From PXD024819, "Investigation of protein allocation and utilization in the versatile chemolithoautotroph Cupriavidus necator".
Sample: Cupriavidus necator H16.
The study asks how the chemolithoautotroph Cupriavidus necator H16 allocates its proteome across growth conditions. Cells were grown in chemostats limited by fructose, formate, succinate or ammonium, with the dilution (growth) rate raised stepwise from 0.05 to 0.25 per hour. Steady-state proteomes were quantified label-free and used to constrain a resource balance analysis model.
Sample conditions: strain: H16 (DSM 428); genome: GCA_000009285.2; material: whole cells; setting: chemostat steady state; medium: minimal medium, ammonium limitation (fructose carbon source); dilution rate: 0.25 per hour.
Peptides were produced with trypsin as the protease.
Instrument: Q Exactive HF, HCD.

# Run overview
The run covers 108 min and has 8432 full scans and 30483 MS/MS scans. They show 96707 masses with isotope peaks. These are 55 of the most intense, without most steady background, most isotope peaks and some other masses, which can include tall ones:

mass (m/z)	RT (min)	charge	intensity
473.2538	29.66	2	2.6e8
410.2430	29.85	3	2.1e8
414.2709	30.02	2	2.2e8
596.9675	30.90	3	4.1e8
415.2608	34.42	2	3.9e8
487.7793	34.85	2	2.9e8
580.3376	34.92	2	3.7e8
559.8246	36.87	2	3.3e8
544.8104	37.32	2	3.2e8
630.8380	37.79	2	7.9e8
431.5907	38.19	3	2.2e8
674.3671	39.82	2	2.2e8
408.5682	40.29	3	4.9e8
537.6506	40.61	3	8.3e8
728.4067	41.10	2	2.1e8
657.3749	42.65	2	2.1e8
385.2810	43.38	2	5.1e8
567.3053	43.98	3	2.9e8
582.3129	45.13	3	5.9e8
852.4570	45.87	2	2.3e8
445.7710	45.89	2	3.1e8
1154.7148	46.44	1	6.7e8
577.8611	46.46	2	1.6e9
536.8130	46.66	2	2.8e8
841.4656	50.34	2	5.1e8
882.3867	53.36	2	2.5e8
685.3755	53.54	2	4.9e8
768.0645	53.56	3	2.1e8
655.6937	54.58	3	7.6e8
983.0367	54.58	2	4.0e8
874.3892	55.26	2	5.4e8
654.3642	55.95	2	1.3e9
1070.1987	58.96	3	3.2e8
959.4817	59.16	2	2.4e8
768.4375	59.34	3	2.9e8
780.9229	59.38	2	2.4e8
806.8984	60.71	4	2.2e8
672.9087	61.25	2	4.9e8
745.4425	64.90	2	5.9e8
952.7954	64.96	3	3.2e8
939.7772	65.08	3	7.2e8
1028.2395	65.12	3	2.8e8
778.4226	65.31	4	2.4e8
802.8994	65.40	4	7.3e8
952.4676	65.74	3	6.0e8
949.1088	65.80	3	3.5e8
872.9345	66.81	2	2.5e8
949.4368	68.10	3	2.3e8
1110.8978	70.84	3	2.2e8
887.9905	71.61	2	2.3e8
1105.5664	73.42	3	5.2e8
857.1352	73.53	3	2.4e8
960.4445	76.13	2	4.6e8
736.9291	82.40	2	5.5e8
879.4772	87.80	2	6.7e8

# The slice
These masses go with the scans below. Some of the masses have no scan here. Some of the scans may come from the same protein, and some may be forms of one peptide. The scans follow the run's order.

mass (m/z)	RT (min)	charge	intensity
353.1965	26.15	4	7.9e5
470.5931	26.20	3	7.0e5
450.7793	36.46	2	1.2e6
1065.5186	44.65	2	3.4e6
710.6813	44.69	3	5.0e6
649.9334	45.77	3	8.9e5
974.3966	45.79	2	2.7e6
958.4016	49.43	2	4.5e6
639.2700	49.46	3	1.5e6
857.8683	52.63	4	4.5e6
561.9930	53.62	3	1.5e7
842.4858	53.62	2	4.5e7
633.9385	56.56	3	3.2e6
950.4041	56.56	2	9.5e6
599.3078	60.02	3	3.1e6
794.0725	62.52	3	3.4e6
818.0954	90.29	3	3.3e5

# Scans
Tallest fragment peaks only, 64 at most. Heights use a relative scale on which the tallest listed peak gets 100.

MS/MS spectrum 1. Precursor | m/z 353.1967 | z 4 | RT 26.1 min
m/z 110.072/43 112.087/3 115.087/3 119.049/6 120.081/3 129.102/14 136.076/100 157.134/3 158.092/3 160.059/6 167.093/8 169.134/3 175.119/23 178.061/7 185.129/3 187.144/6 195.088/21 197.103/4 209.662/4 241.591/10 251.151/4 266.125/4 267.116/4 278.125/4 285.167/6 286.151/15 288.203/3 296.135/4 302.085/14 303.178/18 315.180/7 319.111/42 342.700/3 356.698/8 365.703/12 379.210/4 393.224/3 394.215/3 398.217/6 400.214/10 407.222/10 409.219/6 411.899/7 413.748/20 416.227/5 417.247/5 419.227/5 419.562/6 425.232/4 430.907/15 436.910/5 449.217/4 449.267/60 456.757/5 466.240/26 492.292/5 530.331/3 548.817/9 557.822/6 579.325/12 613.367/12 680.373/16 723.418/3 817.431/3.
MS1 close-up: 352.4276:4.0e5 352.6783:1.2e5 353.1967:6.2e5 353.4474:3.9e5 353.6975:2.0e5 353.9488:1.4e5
Peaks accounted for:
* 175.119 = y1
* 303.178 = y2
* 466.240 = y3
* 579.325 = y4
* 680.373 = y5
* 817.431 = y6
* 409.219 = y6²⁺
* 557.822 = y9²⁺
* 436.910 = y11³⁺
* 296.135 = b3
* 365.703 = b7²⁺
* 416.227 = b8²⁺
* 158.092 = y1-NH3
* 285.167 = y2-H2O
* 286.151 = y2-NH3
* 449.217 = y3-NH3
* 400.214 = y6-H2O²⁺
* 456.757 = y7-H2O²⁺
* 548.817 = y9-H2O²⁺
* 278.125 = b3-H2O
* 356.698 = b7-H2O²⁺
* 407.222 = b8-H2O²⁺
* 157.134 = internal-AL-CO
* 167.093 = internal-GH-CO
* 185.129 = internal-AL
* 195.088 = internal-GH
* 251.151 = internal-LH
* 266.125 = internal-GHA
* 379.210 = internal-GHAL
* 110.072 = immonium H
* 112.087 = immonium R-NH3
* 136.076 = immonium Y
Candidate sequences:
- TGHALLHTLYQR | 99%

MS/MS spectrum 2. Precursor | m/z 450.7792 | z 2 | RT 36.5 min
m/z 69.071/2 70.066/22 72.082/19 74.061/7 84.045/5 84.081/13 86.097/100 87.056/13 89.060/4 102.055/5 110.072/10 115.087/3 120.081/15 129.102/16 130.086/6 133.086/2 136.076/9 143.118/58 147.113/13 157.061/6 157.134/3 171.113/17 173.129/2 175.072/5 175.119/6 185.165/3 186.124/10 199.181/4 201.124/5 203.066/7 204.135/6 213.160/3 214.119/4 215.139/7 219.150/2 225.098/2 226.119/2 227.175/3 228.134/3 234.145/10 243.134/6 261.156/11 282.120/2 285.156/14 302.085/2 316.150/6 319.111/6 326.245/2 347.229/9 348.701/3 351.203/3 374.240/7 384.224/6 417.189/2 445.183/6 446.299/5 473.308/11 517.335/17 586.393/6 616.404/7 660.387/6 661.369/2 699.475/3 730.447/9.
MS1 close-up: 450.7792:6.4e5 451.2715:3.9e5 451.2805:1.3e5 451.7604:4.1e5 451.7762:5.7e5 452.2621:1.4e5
Peaks accounted for:
* 147.113 = y1
* 234.145 = y2
* 347.229 = y3
* 446.299 = y4
* 517.335 = y5
* 616.404 = y6
* 730.447 = y7
* 171.113 = b2
* 285.156 = b3
* 384.224 = b4
* 129.102 = y1-H2O
* 130.086 = y1-NH3
* 215.139 = y4-NH3²⁺
* 143.118 = a2
* 173.129 = internal-LS-CO
* 185.165 = internal-VL-CO
* 186.124 = internal-NV-CO
* 201.124 = internal-LS
* 213.160 = internal-VL
* 214.119 = internal-NV
* 228.134 = internal-LN
* 72.082 = immonium V
* 84.081 = immonium K-NH3
* 86.097 = immonium L/I
* 87.056 = immonium N
Candidate sequences:
- GLNVAVLSK | 99%

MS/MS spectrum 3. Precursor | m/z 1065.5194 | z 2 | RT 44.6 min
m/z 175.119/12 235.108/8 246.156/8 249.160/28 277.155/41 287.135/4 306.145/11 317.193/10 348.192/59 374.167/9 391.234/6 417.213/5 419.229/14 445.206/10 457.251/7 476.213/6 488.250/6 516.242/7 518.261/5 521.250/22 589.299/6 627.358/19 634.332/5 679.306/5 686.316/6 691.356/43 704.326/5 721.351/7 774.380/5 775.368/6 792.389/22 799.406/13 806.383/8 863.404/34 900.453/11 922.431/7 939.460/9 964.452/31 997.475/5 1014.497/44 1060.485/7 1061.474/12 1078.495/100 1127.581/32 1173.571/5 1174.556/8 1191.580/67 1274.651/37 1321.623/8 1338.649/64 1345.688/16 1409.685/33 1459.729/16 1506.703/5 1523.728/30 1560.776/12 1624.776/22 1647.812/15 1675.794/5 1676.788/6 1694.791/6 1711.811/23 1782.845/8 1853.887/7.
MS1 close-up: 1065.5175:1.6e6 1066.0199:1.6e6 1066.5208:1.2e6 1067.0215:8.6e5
Peaks accounted for:
* 175.119 = y1
* 246.156 = y2
* 317.193 = y3
* 521.250 = y5
* 634.332 = y6
* 691.356 = y7
* 806.383 = y8
* 863.404 = y9
* 964.452 = y10
* 1078.495 = y11
* 1191.580 = y12
* 1338.649 = y13
* 1409.685 = y14
* 1523.728 = y15
* 1624.776 = y16
* 1711.811 = y17
* 1782.845 = y18
* 1853.887 = y19
* 277.155 = b2
* 348.192 = b3
* 419.229 = b4
* 721.351 = b7
* 792.389 = b8
* 939.460 = b9
* 457.251 = y5-CH4SO
* 627.358 = y7-CH4SO
* 799.406 = y9-CH4SO
* 900.453 = y10-CH4SO
* 1014.497 = y11-CH4SO
* 1060.485 = y11-H2O
* 1061.474 = y11-NH3
* 1127.581 = y12-CH4SO
* 1173.571 = y12-H2O
* 1174.556 = y12-NH3
* 1274.651 = y13-CH4SO
* 1321.623 = y13-NH3
* 1345.688 = y14-CH4SO
* 1459.729 = y15-CH4SO
* 1506.703 = y15-NH3
* 1560.776 = y16-CH4SO
* 1647.812 = y17-CH4SO
* 1694.791 = y17-NH3
* 488.250 = b5-H2O
* 589.299 = b6-H2O
* 704.326 = b7-NH3
* 774.380 = b8-H2O
* 775.368 = b8-NH3
* 922.431 = b9-NH3
* 249.160 = a2
* 391.234 = a4
* 235.108 = internal-YA
* 287.135 = internal-TNA
* 306.145 = internal-YAA
* 374.167 = internal-ASTN
Candidate sequences:
- IYAASTNAFINTGDGLGM(+15.99)AAR | 99%

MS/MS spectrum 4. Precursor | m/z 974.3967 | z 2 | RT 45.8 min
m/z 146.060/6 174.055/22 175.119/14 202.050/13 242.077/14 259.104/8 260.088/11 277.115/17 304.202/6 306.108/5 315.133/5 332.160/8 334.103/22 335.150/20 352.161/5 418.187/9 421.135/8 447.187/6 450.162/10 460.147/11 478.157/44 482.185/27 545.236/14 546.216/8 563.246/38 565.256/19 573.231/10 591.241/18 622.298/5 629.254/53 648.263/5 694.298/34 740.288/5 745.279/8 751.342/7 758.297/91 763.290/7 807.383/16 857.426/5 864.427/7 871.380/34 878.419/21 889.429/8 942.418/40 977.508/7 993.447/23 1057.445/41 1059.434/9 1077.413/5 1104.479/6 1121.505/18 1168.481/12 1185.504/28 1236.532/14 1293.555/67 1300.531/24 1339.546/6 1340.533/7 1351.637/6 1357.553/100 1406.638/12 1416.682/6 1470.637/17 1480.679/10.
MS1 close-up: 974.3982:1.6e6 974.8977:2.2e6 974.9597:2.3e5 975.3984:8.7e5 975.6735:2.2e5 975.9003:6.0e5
Peaks accounted for:
* 175.119 = y1
* 335.150 = y2
* 482.185 = y3
* 629.254 = y4
* 758.297 = y5
* 871.380 = y6
* 942.418 = y7
* 1057.445 = y8
* 1185.504 = y9
* 1300.531 = y10
* 1357.553 = y11
* 1470.637 = y12
* 260.088 = b3
* 478.157 = b4
* 591.241 = b5
* 648.263 = b6
* 763.290 = b7
* 1077.413 = b10
* 418.187 = y3-CH4SO
* 565.256 = y4-CH4SO
* 694.298 = y5-CH4SO
* 740.288 = y5-H2O
* 807.383 = y6-CH4SO
* 878.419 = y7-CH4SO
* 993.447 = y8-CH4SO
* 1121.505 = y9-CH4SO
* 1168.481 = y9-NH3
* 1236.532 = y10-CH4SO
* 1293.555 = y11-CH4SO
* 1339.546 = y11-H2O
* 1340.533 = y11-NH3
* 1406.638 = y12-CH4SO
* 242.077 = b3-H2O
* 460.147 = b4-H2O
* 573.231 = b5-H2O
* 745.279 = b7-H2O
* 450.162 = a4
* 563.246 = a5
* 306.108 = internal-DW(+31.99)-CO
* 315.133 = internal-QDA
* 332.160 = internal-W(+31.99)L
* 334.103 = internal-DW(+31.99)
* 421.135 = internal-SDW(+31.99)
* 447.187 = internal-DW(+31.99)L
Candidate sequences:
- GSDW(+31.99)LGDQDAIEFM(+15.99)C(+57.02)R | 90%

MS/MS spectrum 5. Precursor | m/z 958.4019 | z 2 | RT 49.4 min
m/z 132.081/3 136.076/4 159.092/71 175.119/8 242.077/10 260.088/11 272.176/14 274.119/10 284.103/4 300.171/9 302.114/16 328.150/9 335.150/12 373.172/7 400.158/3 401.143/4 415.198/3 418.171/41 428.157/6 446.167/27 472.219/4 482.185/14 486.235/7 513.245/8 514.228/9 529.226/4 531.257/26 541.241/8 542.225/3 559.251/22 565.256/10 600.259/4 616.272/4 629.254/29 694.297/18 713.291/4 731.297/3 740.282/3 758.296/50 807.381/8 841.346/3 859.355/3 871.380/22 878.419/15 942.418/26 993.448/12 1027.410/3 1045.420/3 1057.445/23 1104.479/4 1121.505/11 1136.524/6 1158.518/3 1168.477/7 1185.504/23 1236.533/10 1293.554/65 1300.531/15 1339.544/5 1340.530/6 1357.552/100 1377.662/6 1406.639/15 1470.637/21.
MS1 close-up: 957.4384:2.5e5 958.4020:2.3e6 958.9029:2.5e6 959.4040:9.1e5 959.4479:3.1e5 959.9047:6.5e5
Relative to scan 4, this peptide measures about 31.99 Da lighter. Shared peaks include that scan's y5, y6, y7, y8, y9, y10, y11 and y12. Shifted by that mass: that scan's b4 to 446.167, b5 to 559.251, b6 to 616.272, b7 to 731.297, b10 to 1045.420.
Peaks accounted for:
* 175.119 = y1
* 335.150 = y2
* 482.185 = y3
* 629.254 = y4
* 758.296 = y5
* 871.380 = y6
* 942.418 = y7
* 1057.445 = y8
* 529.226 = y8²⁺
* 1185.504 = y9
* 1300.531 = y10
* 1357.552 = y11
* 1470.637 = y12
* 260.088 = b3
* 446.167 = b4
* 559.251 = b5
* 616.272 = b6
* 731.297 = b7
* 859.355 = b8
* 1045.420 = b10
* 565.256 = y4-CH4SO
* 694.297 = y5-CH4SO
* 740.282 = y5-H2O
* 807.381 = y6-CH4SO
* 878.419 = y7-CH4SO
* 993.448 = y8-CH4SO
* 1121.505 = y9-CH4SO
* 1168.477 = y9-NH3
* 1236.533 = y10-CH4SO
* 1293.554 = y11-CH4SO
* 1339.544 = y11-H2O
* 1340.530 = y11-NH3
* 1406.639 = y12-CH4SO
* 242.077 = b3-H2O
* 428.157 = b4-H2O
* 541.241 = b5-H2O
* 713.291 = b7-H2O
* 841.346 = b8-H2O
* 1027.410 = b10-H2O
* 418.171 = a4
* 531.257 = a5
* 272.176 = internal-WL-CO
* 274.119 = internal-DW-CO
* 300.171 = internal-WL
* 302.114 = internal-DW
* 415.198 = internal-DWL
* 472.219 = internal-DWLG
* 159.092 = immonium W
Candidate sequences:
- GSDWLGDQDAIEFM(+15.99)C(+57.02)R | 99%

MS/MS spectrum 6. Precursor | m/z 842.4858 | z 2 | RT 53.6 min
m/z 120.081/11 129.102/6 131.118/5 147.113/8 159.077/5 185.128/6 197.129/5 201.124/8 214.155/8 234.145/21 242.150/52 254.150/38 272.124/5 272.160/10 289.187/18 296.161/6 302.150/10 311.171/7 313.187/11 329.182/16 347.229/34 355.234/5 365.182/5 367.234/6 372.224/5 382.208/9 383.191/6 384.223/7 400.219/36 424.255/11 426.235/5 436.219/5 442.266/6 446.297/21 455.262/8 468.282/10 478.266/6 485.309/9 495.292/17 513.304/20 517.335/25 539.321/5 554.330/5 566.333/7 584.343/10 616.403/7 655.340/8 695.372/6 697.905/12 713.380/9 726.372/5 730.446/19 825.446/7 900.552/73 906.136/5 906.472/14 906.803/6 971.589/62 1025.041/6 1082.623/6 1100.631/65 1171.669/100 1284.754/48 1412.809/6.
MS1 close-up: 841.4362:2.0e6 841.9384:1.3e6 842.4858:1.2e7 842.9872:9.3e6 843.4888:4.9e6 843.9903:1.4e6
Compared with scan 2, this peptide measures about 783.41 Da heavier. The peaks in common include scan 2's y1, y2, y3, y4, y5, y6 and y7.
Peaks accounted for:
* 147.113 = y1
* 234.145 = y2
* 347.229 = y3
* 446.297 = y4
* 517.335 = y5
* 616.403 = y6
* 730.446 = y7
* 900.552 = y9
* 971.589 = y10
* 1100.631 = y11
* 1171.669 = y12
* 1284.754 = y13
* 1412.809 = y14
* 159.077 = b2
* 272.160 = b3
* 400.219 = b4
* 513.304 = b5
* 584.343 = b6
* 713.380 = b7
* 129.102 = y1-H2O
* 442.266 = y9-NH3²⁺
* 1082.623 = y11-H2O
* 697.905 = y14-H2O²⁺
* 254.150 = b3-H2O
* 382.208 = b4-H2O
* 383.191 = b4-NH3
* 495.292 = b5-H2O
* 566.333 = b6-H2O
* 695.372 = b7-H2O
* 372.224 = a4
* 485.309 = a5
* 185.128 = internal-LA
* 201.124 = internal-SL
* 214.155 = internal-LQ-CO
* 242.150 = internal-LQ
* 272.124 = internal-AEA
* 311.171 = internal-SLQ-H2O
* 313.187 = internal-QLA
* 329.182 = internal-SLQ
* 355.234 = internal-LQL
* 384.223 = internal-GLNV
Candidate sequences:
- ASLQLAEAGLNVAVLSK | 99%

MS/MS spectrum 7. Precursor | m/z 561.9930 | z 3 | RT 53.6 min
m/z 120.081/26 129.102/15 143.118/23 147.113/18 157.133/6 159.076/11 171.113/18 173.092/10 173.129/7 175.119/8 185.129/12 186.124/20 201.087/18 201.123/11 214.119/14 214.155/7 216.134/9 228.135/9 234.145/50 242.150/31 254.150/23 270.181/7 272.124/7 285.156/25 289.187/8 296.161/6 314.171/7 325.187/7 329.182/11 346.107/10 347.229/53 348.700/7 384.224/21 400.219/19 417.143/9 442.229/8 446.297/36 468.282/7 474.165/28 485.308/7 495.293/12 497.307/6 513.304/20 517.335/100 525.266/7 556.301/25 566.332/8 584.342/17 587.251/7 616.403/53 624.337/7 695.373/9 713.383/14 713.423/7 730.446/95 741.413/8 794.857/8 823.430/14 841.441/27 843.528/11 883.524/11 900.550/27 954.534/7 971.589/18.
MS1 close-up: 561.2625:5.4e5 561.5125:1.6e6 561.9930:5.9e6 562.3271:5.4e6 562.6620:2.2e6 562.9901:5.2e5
Same neutral mass as scan 6, in a different charge state and at about the same time. Shared peaks include that scan's y2, y3, y4, y5, y6, y7, y9 and y10.
Peaks accounted for:
* 147.113 = y1
* 234.145 = y2
* 347.229 = y3
* 446.297 = y4
* 517.335 = y5
* 616.403 = y6
* 730.446 = y7
* 843.528 = y8
* 900.550 = y9
* 971.589 = y10
* 159.076 = b2
* 400.219 = b4
* 513.304 = b5
* 584.342 = b6
* 713.383 = b7
* 841.441 = b9
* 954.534 = b10
* 129.102 = y1-H2O
* 216.134 = y2-H2O
* 713.423 = y7-NH3
* 883.524 = y9-NH3
* 254.150 = b3-H2O
* 495.293 = b5-H2O
* 566.332 = b6-H2O
* 695.373 = b7-H2O
* 823.430 = b9-H2O
* 485.308 = a5
* 143.118 = internal-GL-CO
* 157.133 = internal-LA-CO
* 171.113 = internal-GL
* 173.092 = internal-AE-CO
* 173.129 = internal-SL-CO
* 185.129 = internal-LA
* 186.124 = internal-NV-CO
* 201.087 = internal-AE
* 201.123 = internal-SL
* 214.119 = internal-NV
* 214.155 = internal-LQ-CO
* 228.135 = internal-LN
* 242.150 = internal-LQ
* 270.181 = internal-VAV
* 272.124 = internal-AEA
* 285.156 = internal-GLN
* 296.161 = internal-LAE-H2O
* 314.171 = internal-LAE
* 329.182 = internal-SLQ
* 384.224 = internal-GLNV
* 442.229 = internal-QLAE
Candidate sequences:
- ASLQLAEAGLNVAVLSK | 99%

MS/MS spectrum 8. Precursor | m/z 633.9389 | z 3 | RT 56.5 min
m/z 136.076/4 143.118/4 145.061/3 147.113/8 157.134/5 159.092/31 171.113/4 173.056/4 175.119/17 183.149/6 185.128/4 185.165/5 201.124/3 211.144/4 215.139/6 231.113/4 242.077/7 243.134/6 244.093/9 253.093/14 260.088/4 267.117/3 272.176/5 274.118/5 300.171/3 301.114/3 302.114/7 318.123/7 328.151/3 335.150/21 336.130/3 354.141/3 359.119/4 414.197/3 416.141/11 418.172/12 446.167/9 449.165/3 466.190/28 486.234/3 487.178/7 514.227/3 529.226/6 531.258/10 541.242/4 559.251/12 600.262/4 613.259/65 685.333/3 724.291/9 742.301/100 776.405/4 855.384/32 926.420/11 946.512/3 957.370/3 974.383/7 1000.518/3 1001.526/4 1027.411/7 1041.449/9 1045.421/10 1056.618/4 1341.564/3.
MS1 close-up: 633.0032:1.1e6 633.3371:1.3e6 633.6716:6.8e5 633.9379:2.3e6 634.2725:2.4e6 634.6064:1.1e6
Relative to scan 5, the neutral mass is about 15.99 Da lighter. The peaks in common include that scan's b3, b4, b5, b10, y1 and y2. Moved by the same mass: scan 5's y3 to 466.190, y4 to 613.259, y5 to 742.301, y6 to 855.384, y7 to 926.420.
Peaks accounted for:
* 175.119 = y1
* 335.150 = y2
* 466.190 = y3
* 613.259 = y4
* 742.301 = y5
* 855.384 = y6
* 926.420 = y7
* 1041.449 = y8
* 1341.564 = y11
* 145.061 = b2
* 260.088 = b3
* 446.167 = b4
* 559.251 = b5
* 974.383 = b9
* 1045.421 = b10
* 318.123 = y2-NH3
* 449.165 = y3-NH3
* 724.291 = y5-H2O
* 242.077 = b3-H2O
* 541.242 = b5-H2O
* 1027.411 = b10-H2O
* 418.172 = a4
* 531.258 = a5
* 143.118 = internal-LG-CO
* 157.134 = internal-AI-CO
* 171.113 = internal-LG
* 173.056 = internal-GD
* 185.128 = internal-AI
* 215.139 = internal-IE-CO
* 243.134 = internal-IE
* 244.093 = internal-DQ
* 272.176 = internal-WL-CO
* 274.118 = internal-DW-CO
* 300.171 = internal-WL
* 301.114 = internal-GDQ
* 302.114 = internal-DW
* 359.119 = internal-DQD
* 414.197 = internal-LGDQ
* 416.141 = internal-GDQD
* 159.092 = immonium W
Candidate sequences:
- GSDWLGDQDAIEFMC(+57.02)R | 99%

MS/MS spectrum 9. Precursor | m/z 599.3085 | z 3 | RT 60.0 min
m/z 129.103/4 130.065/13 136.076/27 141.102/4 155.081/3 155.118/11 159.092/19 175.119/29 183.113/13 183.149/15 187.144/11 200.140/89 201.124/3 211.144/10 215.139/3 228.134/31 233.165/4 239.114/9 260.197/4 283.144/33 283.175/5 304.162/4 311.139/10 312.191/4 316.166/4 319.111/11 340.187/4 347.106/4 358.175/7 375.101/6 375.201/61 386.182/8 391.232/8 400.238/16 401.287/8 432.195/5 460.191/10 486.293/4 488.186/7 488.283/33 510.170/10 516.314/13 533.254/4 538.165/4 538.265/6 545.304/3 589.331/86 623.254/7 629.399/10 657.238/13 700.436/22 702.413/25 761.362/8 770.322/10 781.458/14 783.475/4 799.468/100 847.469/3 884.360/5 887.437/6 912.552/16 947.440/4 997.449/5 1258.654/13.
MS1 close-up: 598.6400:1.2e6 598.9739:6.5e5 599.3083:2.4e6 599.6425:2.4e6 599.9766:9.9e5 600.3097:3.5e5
Peaks accounted for:
* 175.119 = y1
* 401.287 = y3
* 516.314 = y4
* 629.399 = y5
* 700.436 = y6
* 847.469 = y7
* 239.114 = b2
* 386.182 = b3
* 533.254 = b4
* 761.362 = b6
* 947.440 = b7
* 783.475 = y7-CH4SO
* 159.092 = immonium W
Candidate sequences:
- THFFVEWM(+15.99)ALDLIR with an M+2 precursor | 90%

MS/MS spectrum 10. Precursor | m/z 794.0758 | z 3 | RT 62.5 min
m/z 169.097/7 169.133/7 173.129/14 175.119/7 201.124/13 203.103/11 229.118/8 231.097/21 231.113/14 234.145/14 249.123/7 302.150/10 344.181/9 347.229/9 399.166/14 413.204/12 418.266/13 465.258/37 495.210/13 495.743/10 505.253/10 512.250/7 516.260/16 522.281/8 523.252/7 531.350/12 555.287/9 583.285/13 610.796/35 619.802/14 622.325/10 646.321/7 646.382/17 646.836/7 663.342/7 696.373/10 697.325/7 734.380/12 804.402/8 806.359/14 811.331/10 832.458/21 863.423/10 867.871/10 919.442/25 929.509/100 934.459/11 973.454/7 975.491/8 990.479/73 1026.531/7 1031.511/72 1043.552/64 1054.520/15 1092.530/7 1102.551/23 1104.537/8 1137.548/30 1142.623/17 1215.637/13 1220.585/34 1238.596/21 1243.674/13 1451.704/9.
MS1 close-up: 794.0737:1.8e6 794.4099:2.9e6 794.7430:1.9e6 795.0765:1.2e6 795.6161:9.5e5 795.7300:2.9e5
Peaks accounted for:
* 234.145 = y2
* 347.229 = y3
* 418.266 = y4
* 531.350 = y5
* 646.382 = y6
* 832.458 = y7
* 929.509 = y8
* 465.258 = y8²⁺
* 1043.552 = y9
* 522.281 = y9²⁺
* 1142.623 = y10
* 1243.674 = y11
* 495.210 = b4
* 806.359 = b7
* 919.442 = b8
* 990.479 = b9
* 495.743 = b9²⁺
* 1137.548 = b10
* 1238.596 = b11
* 619.802 = b11²⁺
* 1451.704 = b13
* 201.124 = y4-NH3²⁺
* 1026.531 = y9-NH3
* 973.454 = b9-NH3
* 1220.585 = b11-H2O
* 610.796 = b11-H2O²⁺
* 229.118 = internal-DL
* 231.113 = internal-FT-H2O
* 249.123 = internal-FT
* 399.166 = internal-PWD
* 512.250 = internal-PWDL
* 583.285 = internal-PWDLA
* 696.373 = internal-PWDLAL
Candidate sequences:
- WGNHPVDLAFTVNPWDLALSK | 99%

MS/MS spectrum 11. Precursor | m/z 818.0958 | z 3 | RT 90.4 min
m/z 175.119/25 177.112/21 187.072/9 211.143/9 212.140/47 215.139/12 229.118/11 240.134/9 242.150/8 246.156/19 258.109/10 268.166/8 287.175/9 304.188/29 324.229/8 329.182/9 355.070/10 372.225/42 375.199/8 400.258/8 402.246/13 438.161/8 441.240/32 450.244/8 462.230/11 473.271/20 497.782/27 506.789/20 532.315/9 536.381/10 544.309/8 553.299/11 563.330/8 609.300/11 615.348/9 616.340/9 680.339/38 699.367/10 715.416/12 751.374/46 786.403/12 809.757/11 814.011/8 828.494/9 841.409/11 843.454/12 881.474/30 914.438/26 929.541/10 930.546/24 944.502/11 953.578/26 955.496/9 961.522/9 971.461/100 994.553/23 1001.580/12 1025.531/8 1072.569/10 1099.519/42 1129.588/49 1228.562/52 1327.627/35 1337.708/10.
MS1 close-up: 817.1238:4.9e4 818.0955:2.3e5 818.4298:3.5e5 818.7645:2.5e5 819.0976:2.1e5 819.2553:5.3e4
Peaks accounted for:
* 175.119 = y1
* 246.156 = y2
* 375.199 = y3
* 462.230 = y4
* 609.300 = y5
* 680.339 = y6
* 751.374 = y7
* 914.438 = y8
* 971.461 = y9
* 1099.519 = y10
* 1228.562 = y11
* 1327.627 = y12
* 329.182 = b3
* 699.367 = b7
* 881.474 = b9-H2O
* 994.553 = b10-H2O
* 187.072 = internal-DA
* 215.139 = internal-TL
* 229.118 = internal-ID
* 242.150 = internal-AAV
* 258.109 = internal-EQ
Candidate sequences:
- QSLIDAAVTLLVEQGYAAFSEAR | 99%

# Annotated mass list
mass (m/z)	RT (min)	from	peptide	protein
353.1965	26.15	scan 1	TGHALLHTLYQR	sdhA
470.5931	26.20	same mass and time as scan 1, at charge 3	TGHALLHTLYQR	sdhA
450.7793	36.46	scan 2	GLNVAVLSK	sdhA
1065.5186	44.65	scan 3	IYAASTNAFINTGDGLGM(+15.99)AAR	sdhA
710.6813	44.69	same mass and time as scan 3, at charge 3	IYAASTNAFINTGDGLGM(+15.99)AAR	sdhA
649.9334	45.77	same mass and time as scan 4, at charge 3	GSDW(+31.99)LGDQDAIEFM(+15.99)C(+57.02)R	sdhA
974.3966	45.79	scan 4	GSDW(+31.99)LGDQDAIEFM(+15.99)C(+57.02)R	sdhA
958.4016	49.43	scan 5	GSDWLGDQDAIEFM(+15.99)C(+57.02)R	sdhA
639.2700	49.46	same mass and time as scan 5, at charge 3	GSDWLGDQDAIEFM(+15.99)C(+57.02)R	sdhA
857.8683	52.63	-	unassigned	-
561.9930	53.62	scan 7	ASLQLAEAGLNVAVLSK	sdhA
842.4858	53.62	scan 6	ASLQLAEAGLNVAVLSK	sdhA
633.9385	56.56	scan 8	GSDWLGDQDAIEFMC(+57.02)R	sdhA
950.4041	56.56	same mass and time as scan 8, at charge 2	GSDWLGDQDAIEFMC(+57.02)R	sdhA
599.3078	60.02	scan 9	THFFVEWM(+15.99)ALDLIR with an M+2 precursor	sdhA
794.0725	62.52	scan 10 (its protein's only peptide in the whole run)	WGNHPVDLAFTVNPWDLALSK	Alpha/beta hydrolase (A0AAE5ZKF4) (rests on one peptide)
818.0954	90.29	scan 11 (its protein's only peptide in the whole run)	QSLIDAAVTLLVEQGYAAFSEAR	TetR/AcrR family transcriptional regulator (Q0K294) (rests on one peptide)

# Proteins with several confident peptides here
- Scans 1, 2, 3, 4, 5, 6, 7, 8 and 9: 6 peptides of Succinate dehydrogenase flavoprotein subunit (sdhA, Q0K8F9). These scans cover residues 27-43, 80-95, 146-157, 163-176 and 213-233 of its 592 residues.